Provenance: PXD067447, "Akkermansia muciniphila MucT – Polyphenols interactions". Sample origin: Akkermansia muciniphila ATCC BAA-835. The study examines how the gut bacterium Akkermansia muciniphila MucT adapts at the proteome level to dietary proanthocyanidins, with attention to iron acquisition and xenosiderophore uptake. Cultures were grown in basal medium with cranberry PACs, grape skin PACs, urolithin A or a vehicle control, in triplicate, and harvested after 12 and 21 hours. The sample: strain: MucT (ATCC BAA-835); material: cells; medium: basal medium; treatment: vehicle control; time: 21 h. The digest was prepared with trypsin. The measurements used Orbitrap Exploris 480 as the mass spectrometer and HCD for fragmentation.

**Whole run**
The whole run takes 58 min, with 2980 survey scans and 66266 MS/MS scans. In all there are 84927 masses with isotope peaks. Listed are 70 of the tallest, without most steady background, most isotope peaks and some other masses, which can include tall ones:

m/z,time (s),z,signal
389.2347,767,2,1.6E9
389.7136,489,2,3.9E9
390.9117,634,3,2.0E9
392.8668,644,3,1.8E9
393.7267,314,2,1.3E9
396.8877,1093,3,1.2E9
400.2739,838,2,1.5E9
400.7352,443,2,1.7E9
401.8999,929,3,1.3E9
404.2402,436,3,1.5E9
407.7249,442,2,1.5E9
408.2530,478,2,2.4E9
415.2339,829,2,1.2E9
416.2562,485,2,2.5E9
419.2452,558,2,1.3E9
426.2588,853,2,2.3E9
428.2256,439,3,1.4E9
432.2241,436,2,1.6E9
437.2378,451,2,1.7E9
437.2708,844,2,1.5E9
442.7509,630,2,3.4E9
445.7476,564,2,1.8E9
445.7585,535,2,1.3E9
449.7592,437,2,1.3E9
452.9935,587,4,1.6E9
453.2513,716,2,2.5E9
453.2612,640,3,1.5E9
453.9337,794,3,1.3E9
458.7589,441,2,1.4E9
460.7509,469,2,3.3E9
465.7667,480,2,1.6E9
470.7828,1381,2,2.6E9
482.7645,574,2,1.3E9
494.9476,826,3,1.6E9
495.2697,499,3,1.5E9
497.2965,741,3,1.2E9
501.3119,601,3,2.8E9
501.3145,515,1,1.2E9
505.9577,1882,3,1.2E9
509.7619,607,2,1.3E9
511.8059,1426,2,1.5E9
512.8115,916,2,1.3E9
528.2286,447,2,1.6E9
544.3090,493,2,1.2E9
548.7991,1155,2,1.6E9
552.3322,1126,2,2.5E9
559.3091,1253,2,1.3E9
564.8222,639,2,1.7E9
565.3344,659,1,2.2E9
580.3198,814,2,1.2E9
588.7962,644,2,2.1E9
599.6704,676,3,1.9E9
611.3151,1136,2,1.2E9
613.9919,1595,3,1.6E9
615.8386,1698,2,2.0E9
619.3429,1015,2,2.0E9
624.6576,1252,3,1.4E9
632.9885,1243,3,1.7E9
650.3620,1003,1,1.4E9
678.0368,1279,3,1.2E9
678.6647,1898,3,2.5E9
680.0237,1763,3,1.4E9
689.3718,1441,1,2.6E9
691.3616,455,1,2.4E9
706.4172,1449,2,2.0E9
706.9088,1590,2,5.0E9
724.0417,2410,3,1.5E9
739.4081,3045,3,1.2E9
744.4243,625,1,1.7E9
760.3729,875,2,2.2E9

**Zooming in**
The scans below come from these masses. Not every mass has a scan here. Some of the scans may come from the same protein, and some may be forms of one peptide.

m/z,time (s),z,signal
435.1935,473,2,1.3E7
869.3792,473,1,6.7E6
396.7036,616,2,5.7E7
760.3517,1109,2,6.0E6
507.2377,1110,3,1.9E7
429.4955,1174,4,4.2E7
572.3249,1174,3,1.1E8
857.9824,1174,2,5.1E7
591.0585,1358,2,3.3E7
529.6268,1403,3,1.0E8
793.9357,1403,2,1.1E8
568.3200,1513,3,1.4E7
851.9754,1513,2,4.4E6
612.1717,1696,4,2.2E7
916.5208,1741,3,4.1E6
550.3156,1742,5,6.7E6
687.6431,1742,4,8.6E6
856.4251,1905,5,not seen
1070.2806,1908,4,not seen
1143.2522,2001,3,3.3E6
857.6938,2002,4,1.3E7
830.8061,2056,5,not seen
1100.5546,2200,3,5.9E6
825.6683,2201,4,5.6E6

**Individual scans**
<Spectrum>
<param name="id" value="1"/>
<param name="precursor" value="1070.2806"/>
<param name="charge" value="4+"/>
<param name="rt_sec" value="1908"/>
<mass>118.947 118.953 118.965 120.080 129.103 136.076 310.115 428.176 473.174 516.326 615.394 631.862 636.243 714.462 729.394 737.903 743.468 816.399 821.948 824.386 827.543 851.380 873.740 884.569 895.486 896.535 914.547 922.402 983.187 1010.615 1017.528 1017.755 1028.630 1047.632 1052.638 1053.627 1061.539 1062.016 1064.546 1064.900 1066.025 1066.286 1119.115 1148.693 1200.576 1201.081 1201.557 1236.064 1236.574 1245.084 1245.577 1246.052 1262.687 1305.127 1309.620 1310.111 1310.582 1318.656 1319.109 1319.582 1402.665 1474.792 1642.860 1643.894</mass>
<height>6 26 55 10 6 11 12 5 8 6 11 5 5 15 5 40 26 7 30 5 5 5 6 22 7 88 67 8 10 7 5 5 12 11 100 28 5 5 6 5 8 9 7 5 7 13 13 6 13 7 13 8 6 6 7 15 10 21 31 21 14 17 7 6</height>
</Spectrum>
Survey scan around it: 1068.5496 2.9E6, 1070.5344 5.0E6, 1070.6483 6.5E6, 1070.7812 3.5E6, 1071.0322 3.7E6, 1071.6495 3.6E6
Assignments: immonium F 120.080, y1-H2O 129.103, immonium Y 136.076, b3 310.115, PDNT internal 428.176, b4 473.174, y4 516.326, y5 615.394, y11 2+ 631.862, b5 636.243, y6 714.462, y13-NH3 2+ 729.394, y13 2+ 737.903, b14 2+ 816.399, y15 2+ 821.948, y7 827.543, b7 851.380, y8 884.569, y16 2+ 895.486, b8 922.402, y9 1047.632, precursor-NH3 4+ 1066.025, y10 1148.693, y21-H2O 2+ 1201.081, b20 2+ 1201.557, b21-H2O 2+ 1236.064, b21-NH3 2+ 1236.574, b21 2+ 1245.084, b21 2+ M+1 1245.577, b22-H2O 2+ 1309.620, b22-NH3 2+ 1310.111, b24 2+ 1402.665, y13 1474.792, y15 1642.860
Suggested sequence: DGHYYSKAPFISHKDIESYYSFPAPDNTYGIVVNVRK
Assignment confidence: 99%
Source protein: Uncharacterized protein (Amuc_0464, B2UNJ0)

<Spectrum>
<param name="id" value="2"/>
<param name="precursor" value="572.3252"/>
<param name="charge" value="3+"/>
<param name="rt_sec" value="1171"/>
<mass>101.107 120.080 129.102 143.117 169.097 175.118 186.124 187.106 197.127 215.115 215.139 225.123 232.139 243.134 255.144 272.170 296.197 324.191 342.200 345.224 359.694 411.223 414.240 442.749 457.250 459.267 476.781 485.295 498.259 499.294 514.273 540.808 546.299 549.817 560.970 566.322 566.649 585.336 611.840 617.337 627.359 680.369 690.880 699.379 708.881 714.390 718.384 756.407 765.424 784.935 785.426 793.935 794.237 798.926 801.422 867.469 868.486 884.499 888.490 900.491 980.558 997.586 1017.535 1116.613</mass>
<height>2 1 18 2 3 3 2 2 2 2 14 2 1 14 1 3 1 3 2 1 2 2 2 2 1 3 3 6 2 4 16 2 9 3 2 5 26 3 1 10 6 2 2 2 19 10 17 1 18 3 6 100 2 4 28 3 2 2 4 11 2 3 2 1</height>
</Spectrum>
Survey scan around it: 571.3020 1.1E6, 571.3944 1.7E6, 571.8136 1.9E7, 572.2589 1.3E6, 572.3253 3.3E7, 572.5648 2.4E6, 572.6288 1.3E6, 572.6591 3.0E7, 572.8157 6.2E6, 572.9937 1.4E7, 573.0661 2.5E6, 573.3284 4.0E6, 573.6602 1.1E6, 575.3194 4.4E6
Assignments: a1 101.107, b2-NH3 169.097, y1 175.118, b2 186.124, IT-H2O internal 197.127, y2-NH3 215.115, IT internal 215.139, y2 232.139, y3 345.224, y7 2+ 359.694, b8 2+ 414.240, b9 2+ 442.749, y4 459.267, b10 2+ 499.294, b11-H2O 2+ 540.808, y5 546.299, b11 2+ 549.817, precursor-H2O 3+ 566.322, precursor-NH3 3+ 566.649, b12 2+ 585.336, y6 617.337, y13 2+ 680.369, y14 2+ 708.881, y7 718.384, y15 2+ 765.424, y16-H2O 2+ 784.935, y16-NH3 2+ 785.426, y16 2+ 793.935, b9-NH3 867.469, b9 884.499, y9 888.490, b10-NH3 980.558, b10 997.586, y10 1017.535
Suggested sequence: KGLGSRVEGITASNLGR
Assignment confidence: 99%
Source protein: Uncharacterized protein (Amuc_0464, B2UNJ0)
Likely co-fragmented peptide: ELVSSIGNAPR [z=2] - b2 243.134, y2 272.170, b3 342.200, y4 457.250, y5 514.273, y6 627.359, y7 714.390, y8 801.422, y9 900.491

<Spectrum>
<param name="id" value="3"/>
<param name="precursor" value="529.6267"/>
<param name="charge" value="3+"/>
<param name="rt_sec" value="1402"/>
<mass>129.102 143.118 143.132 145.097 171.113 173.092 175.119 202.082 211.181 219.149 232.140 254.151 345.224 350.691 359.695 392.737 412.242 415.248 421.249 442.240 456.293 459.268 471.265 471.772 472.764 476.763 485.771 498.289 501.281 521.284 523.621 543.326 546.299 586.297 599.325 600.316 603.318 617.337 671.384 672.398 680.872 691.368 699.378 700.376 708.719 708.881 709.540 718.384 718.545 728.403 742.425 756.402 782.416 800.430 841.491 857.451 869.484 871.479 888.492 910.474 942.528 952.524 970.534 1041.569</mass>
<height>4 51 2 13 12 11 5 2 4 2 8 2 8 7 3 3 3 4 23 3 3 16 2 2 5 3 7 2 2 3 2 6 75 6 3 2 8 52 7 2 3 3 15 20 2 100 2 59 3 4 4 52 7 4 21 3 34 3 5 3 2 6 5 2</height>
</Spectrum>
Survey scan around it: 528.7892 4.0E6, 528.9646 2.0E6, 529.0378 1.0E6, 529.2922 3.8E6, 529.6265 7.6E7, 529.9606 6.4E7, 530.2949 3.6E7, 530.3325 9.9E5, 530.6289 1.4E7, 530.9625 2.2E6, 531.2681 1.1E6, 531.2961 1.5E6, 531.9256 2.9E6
Against scan 2, the neutral mass is about 128.10 Da lighter. Recurring here: that scan's y3, y4, y5, y6, y7, y7 2+, y9 and y14 2+. Shifted by that mass, divided by the ion's charge: scan 2's b9 to 756.402 (b8 here), b10 to 869.484 (b9 here), b11 2+ to 485.771 (b10 2+ here), b12 2+ to 521.284 (b11 2+ here).
Assignments: a2 143.118, TA-CO internal 145.097, b2 171.113, TA internal 173.092, y1 175.119, SN internal 202.082, y2 232.140, y3 345.224, y7-H2O 2+ 350.691, y7 2+ 359.695, y4-NH3 442.240, y4 459.268, b5 471.265, b10-H2O 2+ 476.763, b10 2+ 485.771, b11 2+ 521.284, precursor-H2O 3+ 523.621, y5 546.299, y6-H2O 599.325, y6 617.337, a7 671.384, b7 699.378, y7-H2O 700.376, y14 2+ 708.881, y7 718.384, a8 728.403, b8 756.402, a9 841.491, b9 869.484, y9 888.492, b10-H2O 952.524, b10 970.534, b11 1041.569
Suggested sequence: GLGSRVEGITASNLGR
Assignment confidence: 99%
Source protein: Uncharacterized protein (Amuc_0464, B2UNJ0)

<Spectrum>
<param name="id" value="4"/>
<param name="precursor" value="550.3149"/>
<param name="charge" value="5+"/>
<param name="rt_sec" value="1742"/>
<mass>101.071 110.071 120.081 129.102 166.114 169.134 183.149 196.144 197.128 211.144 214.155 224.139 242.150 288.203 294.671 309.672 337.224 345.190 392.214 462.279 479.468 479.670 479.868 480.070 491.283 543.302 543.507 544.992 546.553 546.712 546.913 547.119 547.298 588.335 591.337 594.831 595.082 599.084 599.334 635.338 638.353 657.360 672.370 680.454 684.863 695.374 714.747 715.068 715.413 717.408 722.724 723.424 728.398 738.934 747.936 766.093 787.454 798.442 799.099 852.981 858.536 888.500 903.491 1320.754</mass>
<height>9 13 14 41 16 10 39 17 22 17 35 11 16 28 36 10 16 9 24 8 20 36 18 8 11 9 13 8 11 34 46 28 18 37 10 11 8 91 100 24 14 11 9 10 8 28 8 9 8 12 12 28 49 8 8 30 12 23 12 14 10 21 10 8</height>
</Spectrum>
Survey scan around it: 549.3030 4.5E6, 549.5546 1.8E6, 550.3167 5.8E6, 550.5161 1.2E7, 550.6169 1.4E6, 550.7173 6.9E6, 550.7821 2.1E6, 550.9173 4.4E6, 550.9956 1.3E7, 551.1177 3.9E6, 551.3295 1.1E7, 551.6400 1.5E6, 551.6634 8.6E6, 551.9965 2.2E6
Assignments: a1 101.071, immonium H 110.071, y1-H2O 129.102, a2 214.155, b2-H2O 224.139, b2 242.150, y6 2+ 294.671, b3-H2O 337.224, y4 392.214, y22 5+ 479.468, y22 5+ M+1 479.670, y22 5+ M+2 479.868, y22 5+ M+3 480.070, y5 491.283, precursor-H2O 5+ 546.712, precursor-NH3 5+ 546.913, y6 588.335, y17 3+ 638.353, y18 3+ 657.360, y19 3+ 695.374, y13 2+ 723.424, y20 3+ 728.398, y21 3+ 766.093, y14 2+ 787.454, y22 3+ 798.442, y15 2+ 852.981, y16 2+ 888.500
Suggested sequence: QILPIVNGHAMQPLRLYSKPVTSGK
Assignment confidence: 99%
Source protein: Uncharacterized protein (Amuc_0464, B2UNJ0)

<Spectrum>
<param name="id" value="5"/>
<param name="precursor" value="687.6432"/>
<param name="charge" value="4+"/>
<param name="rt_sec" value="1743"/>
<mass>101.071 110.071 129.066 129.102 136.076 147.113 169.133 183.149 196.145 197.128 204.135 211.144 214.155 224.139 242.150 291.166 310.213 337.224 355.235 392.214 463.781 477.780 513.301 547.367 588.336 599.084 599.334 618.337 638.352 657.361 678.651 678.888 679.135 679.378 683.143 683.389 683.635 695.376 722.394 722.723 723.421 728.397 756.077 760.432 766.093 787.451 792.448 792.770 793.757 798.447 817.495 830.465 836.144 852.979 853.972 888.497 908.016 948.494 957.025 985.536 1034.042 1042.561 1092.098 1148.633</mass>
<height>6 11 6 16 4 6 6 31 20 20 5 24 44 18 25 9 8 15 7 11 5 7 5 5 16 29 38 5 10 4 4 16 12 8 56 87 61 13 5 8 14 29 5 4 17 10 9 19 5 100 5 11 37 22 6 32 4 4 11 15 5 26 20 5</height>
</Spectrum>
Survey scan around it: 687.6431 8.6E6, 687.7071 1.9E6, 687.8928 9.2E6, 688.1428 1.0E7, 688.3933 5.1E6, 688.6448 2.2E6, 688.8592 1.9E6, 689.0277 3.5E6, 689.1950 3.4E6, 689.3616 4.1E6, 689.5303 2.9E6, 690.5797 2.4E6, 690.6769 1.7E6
The same neutral mass as scan 4, in a different charge state and at about the same time. The peaks in common include scan 4's y15 2+, y16 2+, y17 3+, y18 3+, y19 3+, y20 3+, y21 3+ and y22 3+.
Assignments: a1 101.071, immonium H 110.071, y1-H2O 129.102, immonium Y 136.076, y1 147.113, PV-CO internal 169.133, LP-CO internal 183.149, PV internal 197.128, y2 204.135, LP internal 211.144, a2 214.155, b2-H2O 224.139, b2 242.150, y3 291.166, PIV internal 310.213, b3-H2O 337.224, b3 355.235, y4 392.214, b9-H2O 2+ 477.780, b10-H2O 2+ 513.301, b5-H2O 547.367, y6 588.336, y22 4+ 599.084, y22 4+ M+1 599.334, PIVNGH internal 618.337, y17 3+ 638.352, y18 3+ 657.361, precursor-H2O 4+ 683.143, precursor-NH3 4+ 683.389, precursor-NH3 4+ M+1 683.635, y19 3+ 695.376, y13 2+ 723.421, y20 3+ 728.397, y21 3+ 766.093, y14 2+ 787.451, y22 3+ 798.447, b8-H2O 817.495, y23 3+ 836.144, y15 2+ 852.979, y16 2+ 888.497, y17 2+ 957.025, y18 2+ 985.536, y19-NH3 2+ 1034.042, y19 2+ 1042.561, y20 2+ 1092.098, y21 2+ 1148.633
Suggested sequence: QILPIVNGHAMQPLRLYSKPVTSGK
Assignment confidence: 99%
Source protein: Uncharacterized protein (Amuc_0464, B2UNJ0)

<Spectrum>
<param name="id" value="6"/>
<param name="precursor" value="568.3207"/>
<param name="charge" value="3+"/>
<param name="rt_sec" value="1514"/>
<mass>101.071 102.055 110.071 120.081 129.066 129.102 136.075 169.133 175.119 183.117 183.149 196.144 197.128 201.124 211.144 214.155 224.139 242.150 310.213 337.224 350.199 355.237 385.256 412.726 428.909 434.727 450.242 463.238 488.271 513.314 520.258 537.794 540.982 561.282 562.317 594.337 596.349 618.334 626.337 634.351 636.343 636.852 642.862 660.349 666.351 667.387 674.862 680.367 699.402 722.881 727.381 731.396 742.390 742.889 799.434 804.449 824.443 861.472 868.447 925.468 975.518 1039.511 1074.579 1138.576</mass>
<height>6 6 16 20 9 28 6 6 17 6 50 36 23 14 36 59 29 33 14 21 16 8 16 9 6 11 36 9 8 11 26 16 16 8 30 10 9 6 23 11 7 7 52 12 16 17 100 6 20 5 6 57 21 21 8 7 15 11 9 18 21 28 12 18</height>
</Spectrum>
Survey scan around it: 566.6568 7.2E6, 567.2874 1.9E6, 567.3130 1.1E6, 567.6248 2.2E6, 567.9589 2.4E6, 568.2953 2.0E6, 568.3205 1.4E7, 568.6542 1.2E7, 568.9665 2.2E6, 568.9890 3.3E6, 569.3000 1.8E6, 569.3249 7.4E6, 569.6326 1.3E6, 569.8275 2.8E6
Relative to scan 5, the neutral mass is about 1044.60 Da lighter. The peaks in common include that scan's b2 and b3. Shifted by that mass, divided by the ion's charge: scan 5's y17 2+ to 434.727 (y7 2+ here), y18 2+ to 463.238 (y8 2+ here), y19 2+ to 520.258 (y9 2+ here), y21 2+ to 626.337 (y11 2+ here), y22 3+ to 450.242 (y12 3+ here).
Assignments: a1 101.071, immonium H 110.071, y1 175.119, LP-CO internal 183.149, LP internal 211.144, a2 214.155, b2-H2O 224.139, b2 242.150, PIV internal 310.213, b3-H2O 337.224, b3 355.237, y3 385.256, y7 2+ 434.727, y12 3+ 450.242, y8 2+ 463.238, y4 513.314, y9 2+ 520.258, y10-NH3 2+ 561.282, precursor-H2O 3+ 562.317, y11-CH4SO 2+ 594.337, y5-CH4SO 596.349, PIVNGH internal 618.334, y11 2+ 626.337, y12-CH4SO 2+ 642.862, y5 660.349, y12-NH3 2+ 666.351, y6-CH4SO 667.387, y12 2+ 674.862, y7-CH4SO 804.449, y8-CH4SO 861.472, y7 868.447, y8 925.468, y9-CH4SO 975.518, y9 1039.511, y10-CH4SO 1074.579, y10 1138.576
Suggested sequence: QILPIVNGHAM[Oxidation]QPLR
Assignment confidence: 99%
Source protein: Uncharacterized protein (Amuc_0464, B2UNJ0)

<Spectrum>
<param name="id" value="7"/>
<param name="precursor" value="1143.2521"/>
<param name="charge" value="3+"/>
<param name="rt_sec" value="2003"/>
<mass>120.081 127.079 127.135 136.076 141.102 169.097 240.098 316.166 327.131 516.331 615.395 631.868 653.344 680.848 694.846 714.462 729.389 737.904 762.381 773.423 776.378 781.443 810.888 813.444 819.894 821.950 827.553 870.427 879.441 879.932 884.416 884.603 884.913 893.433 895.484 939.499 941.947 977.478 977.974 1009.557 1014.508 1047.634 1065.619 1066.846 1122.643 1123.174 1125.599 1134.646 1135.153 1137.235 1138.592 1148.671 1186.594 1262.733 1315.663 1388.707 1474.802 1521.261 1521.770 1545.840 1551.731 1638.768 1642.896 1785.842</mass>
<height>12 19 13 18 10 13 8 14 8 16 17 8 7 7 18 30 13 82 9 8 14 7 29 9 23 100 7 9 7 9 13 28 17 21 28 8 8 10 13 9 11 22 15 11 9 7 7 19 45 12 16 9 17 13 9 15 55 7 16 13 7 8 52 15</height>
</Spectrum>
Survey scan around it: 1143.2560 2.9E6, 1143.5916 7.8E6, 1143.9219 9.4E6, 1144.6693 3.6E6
Against scan 1, the neutral mass is about 850.36 Da lighter. The peaks in common include that scan's y9, y10, y11 2+, y13, y13 2+, y15, y15 2+ and y16 2+. Shifted by that mass, divided by the ion's charge: that scan's b20 2+ to 776.378 (b13 2+ here), b21 2+ to 819.894 (b14 2+ here), b24 2+ to 977.478 (b17 2+ here).
Assignments: immonium F 120.081, immonium Y 136.076, a2 141.102, b2 169.097, b3 316.166, PDN internal 327.131, y4 516.331, y5 615.395, y11 2+ 631.868, b6 653.344, b12 2+ 694.846, y6 714.462, y13-NH3 2+ 729.389, y13 2+ 737.904, y14 2+ 773.423, b13 2+ 776.378, b7 781.443, b14-H2O 2+ 810.888, y15-NH3 2+ 813.444, b14 2+ 819.894, y15 2+ 821.950, y7 827.553, b8-NH3 879.441, b15-H2O 2+ 884.416, b15-NH3 2+ 884.913, b15 2+ 893.433, y16 2+ 895.484, b16 2+ 941.947, b17 2+ 977.478, b17 2+ M+1 977.974, b9 1009.557, y9 1047.634, precursor-H2O 3+ 1137.235, b10 1138.592, y10 1148.671, y11 1262.733, y13 1474.802, y14 1545.840, b14 1638.768, y15 1642.896, b15 1785.842
Suggested sequence: APFISHKDIESYYSFPAPDNTYGIVVNVRK
Assignment confidence: 99%
Source protein: Uncharacterized protein (Amuc_0464, B2UNJ0)

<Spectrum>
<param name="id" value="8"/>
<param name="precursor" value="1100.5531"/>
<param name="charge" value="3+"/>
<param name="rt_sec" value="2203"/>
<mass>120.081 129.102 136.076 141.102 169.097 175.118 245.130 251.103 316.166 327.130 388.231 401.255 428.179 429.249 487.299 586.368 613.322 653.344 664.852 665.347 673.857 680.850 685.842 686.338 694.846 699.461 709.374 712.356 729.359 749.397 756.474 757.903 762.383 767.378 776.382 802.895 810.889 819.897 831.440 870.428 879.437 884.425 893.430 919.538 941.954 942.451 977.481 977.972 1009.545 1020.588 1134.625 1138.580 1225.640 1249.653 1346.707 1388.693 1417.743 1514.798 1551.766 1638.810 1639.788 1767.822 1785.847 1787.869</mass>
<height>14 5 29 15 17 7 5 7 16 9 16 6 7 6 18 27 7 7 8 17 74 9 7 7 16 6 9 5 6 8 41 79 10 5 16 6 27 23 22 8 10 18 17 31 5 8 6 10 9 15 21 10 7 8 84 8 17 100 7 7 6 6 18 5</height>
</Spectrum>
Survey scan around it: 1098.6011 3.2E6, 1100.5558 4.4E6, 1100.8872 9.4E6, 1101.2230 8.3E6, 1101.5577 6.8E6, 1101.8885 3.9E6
Compared with scan 7, this peptide measures about 128.10 Da lighter. The peaks in common include that scan's b10, b12 2+, b13 2+, b14 2+, b15, b15 2+, b16 2+ and b17 2+. Moved by the same mass: scan 7's y4 to 388.231 (y3 here), y5 to 487.299 (y4 here), y6 to 586.368 (y5 here), y7 to 699.461 (y6 here), y9 to 919.538 (y8 here).
Assignments: immonium F 120.081, immonium Y 136.076, a2 141.102, b2 169.097, y1 175.118, PF internal 245.130, SY internal 251.103, b3 316.166, PDN internal 327.130, y3 388.231, a4 401.255, PDNT internal 428.179, b4 429.249, y4 487.299, y5 586.368, b11 2+ 613.322, b6 653.344, y12-H2O 2+ 664.852, y12-NH3 2+ 665.347, y12 2+ 673.857, b12-H2O 2+ 685.842, b12-NH3 2+ 686.338, b12 2+ 694.846, y6 699.461, y13 2+ 709.374, y14-NH3 2+ 749.397, y7 756.474, y14 2+ 757.903, b13-H2O 2+ 767.378, b13 2+ 776.382, b14-H2O 2+ 810.889, b14 2+ 819.897, y15 2+ 831.440, b8-NH3 879.437, b15-H2O 2+ 884.425, b15 2+ 893.430, y8 919.538, b16 2+ 941.954, b16 2+ M+1 942.451, b17 2+ 977.481, b9 1009.545, y9 1020.588, y10 1134.625, b10 1138.580, y11 1249.653, y12 1346.707, b12 1388.693, y13 1417.743, y14 1514.798, b13 1551.766, b15-H2O 1767.822, b15 1785.847
Suggested sequence: APFISHKDIESYYSFPAPDNTYGIVVNVR
Assignment confidence: 99%
Source protein: Uncharacterized protein (Amuc_0464, B2UNJ0)

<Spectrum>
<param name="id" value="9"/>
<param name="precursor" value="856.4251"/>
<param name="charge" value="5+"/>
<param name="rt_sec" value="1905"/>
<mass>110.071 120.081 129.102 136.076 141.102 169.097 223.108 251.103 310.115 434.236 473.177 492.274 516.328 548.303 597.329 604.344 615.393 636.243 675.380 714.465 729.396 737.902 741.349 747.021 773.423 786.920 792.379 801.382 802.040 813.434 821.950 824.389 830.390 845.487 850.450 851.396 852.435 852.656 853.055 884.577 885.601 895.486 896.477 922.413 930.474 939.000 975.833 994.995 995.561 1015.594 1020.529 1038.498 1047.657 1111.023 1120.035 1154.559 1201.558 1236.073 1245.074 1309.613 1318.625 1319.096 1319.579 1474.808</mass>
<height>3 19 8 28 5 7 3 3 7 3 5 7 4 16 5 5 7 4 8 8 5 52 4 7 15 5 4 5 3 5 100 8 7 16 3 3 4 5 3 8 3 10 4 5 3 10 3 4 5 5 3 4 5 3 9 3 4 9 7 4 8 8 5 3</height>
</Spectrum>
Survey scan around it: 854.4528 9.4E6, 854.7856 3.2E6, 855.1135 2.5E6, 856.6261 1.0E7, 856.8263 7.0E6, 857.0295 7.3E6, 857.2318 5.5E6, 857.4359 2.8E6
The same neutral mass as scan 1, in a different charge state and at about the same time. Recurring here: that scan's y4, y5, y6, y8, y13, y13 2+, y15 2+ and y16 2+.
Assignments: immonium H 110.071, immonium F 120.081, y1-H2O 129.102, immonium Y 136.076, AP-CO internal 141.102, AP internal 169.097, YS-CO internal 223.108, YS internal 251.103, b3 310.115, b4 473.177, y13 3+ 492.274, y4 516.328, y15 3+ 548.303, y16 3+ 597.329, y5 615.393, b5 636.243, y6 714.465, y13-NH3 2+ 729.396, y13 2+ 737.902, b19 3+ 747.021, y14 2+ 773.423, b20 3+ 801.382, y15-NH3 2+ 813.434, y15 2+ 821.950, b21 3+ 830.390, y8 884.577, y16 2+ 895.486, b8 922.413, b16 2+ 930.474, y17 2+ 939.000, b17 2+ 994.995, y18 2+ 1020.529, b18 2+ 1038.498, b19-H2O 2+ 1111.023, b19 2+ 1120.035, b20 2+ 1201.558, b21-H2O 2+ 1236.073, b21 2+ 1245.074, b22-H2O 2+ 1309.613, b22 2+ 1318.625, y13 1474.808
Suggested sequence: DGHYYSKAPFISHKDIESYYSFPAPDNTYGIVVNVRK
Assignment confidence: 90%
Source protein: Uncharacterized protein (Amuc_0464, B2UNJ0)

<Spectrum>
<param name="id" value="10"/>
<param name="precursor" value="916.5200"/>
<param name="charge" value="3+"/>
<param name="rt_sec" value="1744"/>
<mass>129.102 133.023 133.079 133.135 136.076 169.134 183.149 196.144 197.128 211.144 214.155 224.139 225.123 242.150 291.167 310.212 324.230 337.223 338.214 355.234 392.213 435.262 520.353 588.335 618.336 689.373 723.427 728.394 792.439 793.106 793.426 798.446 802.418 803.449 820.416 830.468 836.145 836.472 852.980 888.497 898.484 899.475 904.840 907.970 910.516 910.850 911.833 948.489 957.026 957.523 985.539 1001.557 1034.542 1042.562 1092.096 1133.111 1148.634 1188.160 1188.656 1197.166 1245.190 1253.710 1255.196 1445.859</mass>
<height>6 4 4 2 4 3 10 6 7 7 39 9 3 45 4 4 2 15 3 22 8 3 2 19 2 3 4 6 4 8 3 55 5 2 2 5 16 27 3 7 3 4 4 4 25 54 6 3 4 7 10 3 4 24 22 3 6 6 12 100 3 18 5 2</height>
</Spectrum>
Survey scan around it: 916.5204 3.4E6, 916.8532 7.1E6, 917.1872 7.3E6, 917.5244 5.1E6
The same neutral mass as scan 4, at another charge and at about the same time. Shared peaks include that scan's b2, y4, y6, y13 2+, y15 2+, y16 2+ and y22 3+.
Assignments: y1-H2O 129.102, immonium Y 136.076, PV-CO internal 169.134, LP-CO internal 183.149, PV internal 197.128, LP internal 211.144, a2 214.155, b2-H2O 224.139, b2-NH3 225.123, b2 242.150, y3 291.167, PIV internal 310.212, ILP internal 324.230, b3-H2O 337.223, b3 355.234, y4 392.213, b4-NH3 435.262, y6 588.335, PIVNGH internal 618.336, y13 2+ 723.427, y22 3+ 798.446, y23 3+ 836.145, y23 3+ M+1 836.472, y15 2+ 852.980, y16 2+ 888.497, precursor-H2O 3+ 910.516, precursor-NH3 3+ 910.850, y17 2+ 957.026, y17 2+ M+1 957.523, y18 2+ 985.539, y19 2+ 1042.562, y20 2+ 1092.096, y21 2+ 1148.634, y22-H2O 2+ 1188.160, y22-NH3 2+ 1188.656, y22 2+ 1197.166, y23-NH3 2+ 1245.190, y23 2+ 1253.710, y13 1445.859
Suggested sequence: QILPIVNGHAMQPLRLYSKPVTSGK
Assignment confidence: 99%
Source protein: Uncharacterized protein (Amuc_0464, B2UNJ0)

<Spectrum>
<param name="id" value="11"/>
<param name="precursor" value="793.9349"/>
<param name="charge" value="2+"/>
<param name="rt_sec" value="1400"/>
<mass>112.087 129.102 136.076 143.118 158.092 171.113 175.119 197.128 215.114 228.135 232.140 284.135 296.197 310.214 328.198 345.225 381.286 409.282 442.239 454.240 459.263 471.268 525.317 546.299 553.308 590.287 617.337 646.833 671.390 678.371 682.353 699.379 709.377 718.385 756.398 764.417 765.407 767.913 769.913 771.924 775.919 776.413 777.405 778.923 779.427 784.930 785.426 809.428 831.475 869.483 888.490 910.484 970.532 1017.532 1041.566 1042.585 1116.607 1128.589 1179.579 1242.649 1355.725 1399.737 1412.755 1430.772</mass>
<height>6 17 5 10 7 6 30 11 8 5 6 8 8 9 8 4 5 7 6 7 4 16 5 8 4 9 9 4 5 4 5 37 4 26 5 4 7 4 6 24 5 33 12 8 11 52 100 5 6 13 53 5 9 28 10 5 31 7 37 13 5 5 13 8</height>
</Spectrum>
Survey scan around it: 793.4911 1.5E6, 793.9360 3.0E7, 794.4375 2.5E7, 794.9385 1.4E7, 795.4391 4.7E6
Same neutral mass as scan 3, in a different charge state and at about the same time. The peaks in common include scan 3's y1, y2, y3, y4, y5, y6, y7 and y9.
Assignments: immonium R-NH3 112.087, a2 143.118, y1-NH3 158.092, b2 171.113, y1 175.119, y2-NH3 215.114, b3 228.135, y2 232.140, y3-NH3 328.198, y3 345.225, y4-NH3 442.239, b5-NH3 454.240, y4 459.263, b5 471.268, y5 546.299, b6-NH3 553.308, y6 617.337, b14 2+ 678.371, b7-NH3 682.353, b7 699.379, y7 718.385, b8 756.398, precursor-H2O 2+ 784.930, precursor-NH3 2+ 785.426, y8 831.475, b9 869.483, y9 888.490, b10 970.532, y10 1017.532, b11 1041.566, y11 1116.607, b12 1128.589, b13 1242.649, b14 1355.725, y14-NH3 1399.737, b15 1412.755
Suggested sequence: GLGSRVEGITASNLGR
Assignment confidence: 99%
Source protein: Uncharacterized protein (Amuc_0464, B2UNJ0)

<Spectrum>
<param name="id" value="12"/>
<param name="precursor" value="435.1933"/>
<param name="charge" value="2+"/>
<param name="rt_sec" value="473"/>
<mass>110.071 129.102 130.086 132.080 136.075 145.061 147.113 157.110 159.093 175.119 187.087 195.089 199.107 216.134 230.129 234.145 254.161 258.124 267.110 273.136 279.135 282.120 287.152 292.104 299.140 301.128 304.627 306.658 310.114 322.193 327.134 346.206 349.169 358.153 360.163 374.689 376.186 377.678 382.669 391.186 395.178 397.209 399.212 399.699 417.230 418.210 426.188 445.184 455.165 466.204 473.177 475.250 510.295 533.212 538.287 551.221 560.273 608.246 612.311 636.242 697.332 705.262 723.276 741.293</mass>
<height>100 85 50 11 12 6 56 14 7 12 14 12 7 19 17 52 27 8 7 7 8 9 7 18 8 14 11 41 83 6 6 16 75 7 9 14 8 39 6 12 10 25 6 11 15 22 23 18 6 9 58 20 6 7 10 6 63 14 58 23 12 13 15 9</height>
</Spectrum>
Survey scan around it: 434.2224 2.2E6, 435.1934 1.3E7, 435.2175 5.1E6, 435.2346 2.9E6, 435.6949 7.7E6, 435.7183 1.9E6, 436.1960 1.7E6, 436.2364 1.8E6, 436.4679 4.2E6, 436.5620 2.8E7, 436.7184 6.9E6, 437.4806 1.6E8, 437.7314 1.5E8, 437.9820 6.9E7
Relative to scan 9, this peptide measures about 3408.72 Da lighter. Recurring here: that scan's b3, b4 and b5.
Assignments: immonium H 110.071, y1-H2O 129.102, y1-NH3 130.086, immonium Y 136.075, a2 145.061, y1 147.113, GH internal 195.089, y2-H2O 216.134, y2 234.145, HY-CO internal 273.136, a3 282.120, b3-H2O 292.104, YY-CO internal 299.140, HY internal 301.128, b3 310.114, YY internal 327.134, y5 2+ 349.169, GHY internal 358.153, y6 2+ 377.678, y3 397.209, precursor-H2O 2+ 426.188, a4 445.184, b4-H2O 455.165, b4 473.177, HYYS internal 551.221, y4 560.273, a5 608.246, b5 636.242, y5 697.332, b6-H2O 705.262, b6 723.276
Suggested sequence: DGHYYSK
Assignment confidence: 99%
Source protein: Uncharacterized protein (Amuc_0464, B2UNJ0)

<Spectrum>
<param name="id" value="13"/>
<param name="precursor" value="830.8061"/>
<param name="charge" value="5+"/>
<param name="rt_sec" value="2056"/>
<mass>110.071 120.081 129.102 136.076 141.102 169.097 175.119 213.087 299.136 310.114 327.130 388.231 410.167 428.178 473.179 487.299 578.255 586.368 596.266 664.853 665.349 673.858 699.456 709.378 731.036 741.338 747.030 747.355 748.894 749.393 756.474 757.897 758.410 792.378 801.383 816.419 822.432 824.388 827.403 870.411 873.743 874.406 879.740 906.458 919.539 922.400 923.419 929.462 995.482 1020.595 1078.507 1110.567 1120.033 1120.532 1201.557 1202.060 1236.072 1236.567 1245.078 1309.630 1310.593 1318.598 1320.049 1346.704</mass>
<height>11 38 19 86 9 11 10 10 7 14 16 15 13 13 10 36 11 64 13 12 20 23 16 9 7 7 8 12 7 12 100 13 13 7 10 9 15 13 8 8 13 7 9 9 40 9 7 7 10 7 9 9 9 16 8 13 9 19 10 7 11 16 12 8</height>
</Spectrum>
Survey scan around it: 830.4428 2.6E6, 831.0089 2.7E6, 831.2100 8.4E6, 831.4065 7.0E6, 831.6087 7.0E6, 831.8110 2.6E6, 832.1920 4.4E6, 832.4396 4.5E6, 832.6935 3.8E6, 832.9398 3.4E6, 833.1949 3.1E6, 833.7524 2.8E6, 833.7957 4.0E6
Relative to scan 9, the neutral mass is about 128.10 Da lighter. The peaks in common include scan 9's b4, b8, b19 2+, b19 3+, b20 2+, b20 3+, b21 2+ and b22 2+. Shifted by that mass: scan 9's y4 to 388.231 (y3 here), y5 to 487.299 (y4 here), y6 to 586.368 (y5 here), y8 to 756.474 (y7 here), y13 to 1346.704 (y12 here).
Assignments: immonium H 110.071, immonium F 120.081, immonium Y 136.076, AP-CO internal 141.102, AP internal 169.097, y1 175.119, PD internal 213.087, b3 310.114, PDN internal 327.130, y3 388.231, PDNT internal 428.178, b4 473.179, y4 487.299, y5 586.368, PAPDNT internal 596.266, y12-H2O 2+ 664.853, y12-NH3 2+ 665.349, y12 2+ 673.858, y6 699.456, y13 2+ 709.378, b19 3+ 747.030, y14-H2O 2+ 748.894, y14-NH3 2+ 749.393, y7 756.474, y14 2+ 757.897, b20 3+ 801.383, y15-H2O 2+ 822.432, precursor-NH3 5+ 827.403, y8 919.539, b8 922.400, y26 3+ 995.482, y9 1020.595, b19 2+ 1120.033, b19 2+ M+1 1120.532, b20 2+ 1201.557, b20 2+ M+1 1202.060, b21-H2O 2+ 1236.072, b21-NH3 2+ 1236.567, b21 2+ 1245.078, b22 2+ 1318.598, y12 1346.704
Suggested sequence: DGHYYSKAPFISHKDIESYYSFPAPDNTYGIVVNVR
Assignment confidence: 99%
Source protein: Uncharacterized protein (Amuc_0464, B2UNJ0)

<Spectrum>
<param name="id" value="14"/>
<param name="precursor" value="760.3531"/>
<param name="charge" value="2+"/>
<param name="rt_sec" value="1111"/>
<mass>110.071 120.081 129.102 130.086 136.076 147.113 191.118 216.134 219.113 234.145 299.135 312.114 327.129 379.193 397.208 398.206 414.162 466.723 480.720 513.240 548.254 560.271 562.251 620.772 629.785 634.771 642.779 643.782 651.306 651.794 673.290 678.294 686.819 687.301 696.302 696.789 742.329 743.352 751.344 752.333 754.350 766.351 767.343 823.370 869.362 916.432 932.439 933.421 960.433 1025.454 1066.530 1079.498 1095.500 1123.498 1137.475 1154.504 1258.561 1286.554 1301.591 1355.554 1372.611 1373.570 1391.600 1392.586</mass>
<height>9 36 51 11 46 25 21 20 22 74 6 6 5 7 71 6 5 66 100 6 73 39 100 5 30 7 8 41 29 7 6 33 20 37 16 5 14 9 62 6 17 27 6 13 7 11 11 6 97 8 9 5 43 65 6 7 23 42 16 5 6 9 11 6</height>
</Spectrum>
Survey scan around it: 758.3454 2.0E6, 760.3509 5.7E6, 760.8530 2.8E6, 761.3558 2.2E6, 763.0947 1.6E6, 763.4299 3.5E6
Against scan 12, the neutral mass is about 650.32 Da heavier. The peaks in common include that scan's y1, y2, y3 and y4. Shifted by that mass: scan 12's b3 to 960.433 (b8 here), b4 to 1123.498 (b9 here), b5 to 1286.554 (b10 here).
Assignments: immonium H 110.071, immonium F 120.081, y1-H2O 129.102, y1-NH3 130.086, immonium Y 136.076, y1 147.113, a2 191.118, y2-H2O 216.134, b2 219.113, y2 234.145, y3-H2O 379.193, y3 397.208, b8 2+ 480.720, y8 2+ 513.240, y4 560.271, b9 2+ 562.251, b10-H2O 2+ 634.771, y10-NH3 2+ 642.779, b10 2+ 643.782, y10 2+ 651.306, b11-H2O 2+ 678.294, y11 2+ 686.819, b11 2+ 687.301, precursor-H2O 2+ 751.344, y6 754.350, b6 766.351, b7 823.370, a8 932.439, b8 960.433, a9 1095.500, b9 1123.498, a10 1258.561, b10 1286.554, y10 1301.591, y11 1372.611
Suggested sequence: FAFERDGHYYSK
Assignment confidence: 99%
Source protein: Uncharacterized protein (Amuc_0464, B2UNJ0)

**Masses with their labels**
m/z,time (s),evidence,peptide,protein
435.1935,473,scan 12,DGHYYSK,Uncharacterized protein (B2UNJ0)
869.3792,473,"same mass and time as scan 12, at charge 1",DGHYYSK,Uncharacterized protein (B2UNJ0)
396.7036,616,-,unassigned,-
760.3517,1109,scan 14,FAFERDGHYYSK,Uncharacterized protein (B2UNJ0)
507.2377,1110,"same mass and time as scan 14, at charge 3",FAFERDGHYYSK,Uncharacterized protein (B2UNJ0)
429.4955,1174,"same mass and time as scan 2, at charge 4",KGLGSRVEGITASNLGR,Uncharacterized protein (B2UNJ0)
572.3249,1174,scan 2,KGLGSRVEGITASNLGR,Uncharacterized protein (B2UNJ0)
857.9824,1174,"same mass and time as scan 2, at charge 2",KGLGSRVEGITASNLGR,Uncharacterized protein (B2UNJ0)
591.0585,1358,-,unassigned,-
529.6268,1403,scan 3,GLGSRVEGITASNLGR,Uncharacterized protein (B2UNJ0)
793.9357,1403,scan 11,GLGSRVEGITASNLGR,Uncharacterized protein (B2UNJ0)
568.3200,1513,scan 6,QILPIVNGHAM[Oxidation]QPLR,Uncharacterized protein (B2UNJ0)
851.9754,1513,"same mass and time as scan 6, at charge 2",QILPIVNGHAM[Oxidation]QPLR,Uncharacterized protein (B2UNJ0)
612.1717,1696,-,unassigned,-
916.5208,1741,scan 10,QILPIVNGHAMQPLRLYSKPVTSGK,Uncharacterized protein (B2UNJ0)
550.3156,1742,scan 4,QILPIVNGHAMQPLRLYSKPVTSGK,Uncharacterized protein (B2UNJ0)
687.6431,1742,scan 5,QILPIVNGHAMQPLRLYSKPVTSGK,Uncharacterized protein (B2UNJ0)
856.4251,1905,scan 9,DGHYYSKAPFISHKDIESYYSFPAPDNTYGIVVNVRK,Uncharacterized protein (B2UNJ0)
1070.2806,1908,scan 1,DGHYYSKAPFISHKDIESYYSFPAPDNTYGIVVNVRK,Uncharacterized protein (B2UNJ0)
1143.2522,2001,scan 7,APFISHKDIESYYSFPAPDNTYGIVVNVRK,Uncharacterized protein (B2UNJ0)
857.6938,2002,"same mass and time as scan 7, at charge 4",APFISHKDIESYYSFPAPDNTYGIVVNVRK,Uncharacterized protein (B2UNJ0)
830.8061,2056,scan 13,DGHYYSKAPFISHKDIESYYSFPAPDNTYGIVVNVR,Uncharacterized protein (B2UNJ0)
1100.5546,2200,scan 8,APFISHKDIESYYSFPAPDNTYGIVVNVR,Uncharacterized protein (B2UNJ0)
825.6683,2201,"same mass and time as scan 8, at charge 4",APFISHKDIESYYSFPAPDNTYGIVVNVR,Uncharacterized protein (B2UNJ0)

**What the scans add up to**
- Scans 1, 2, 3, 4, 5, 6, 7, 8, 9, 10, 11, 12, 13 and 14: 10 peptides of Uncharacterized protein (Amuc_0464, B2UNJ0). These scans cover residues 55-137 of its 209 residues.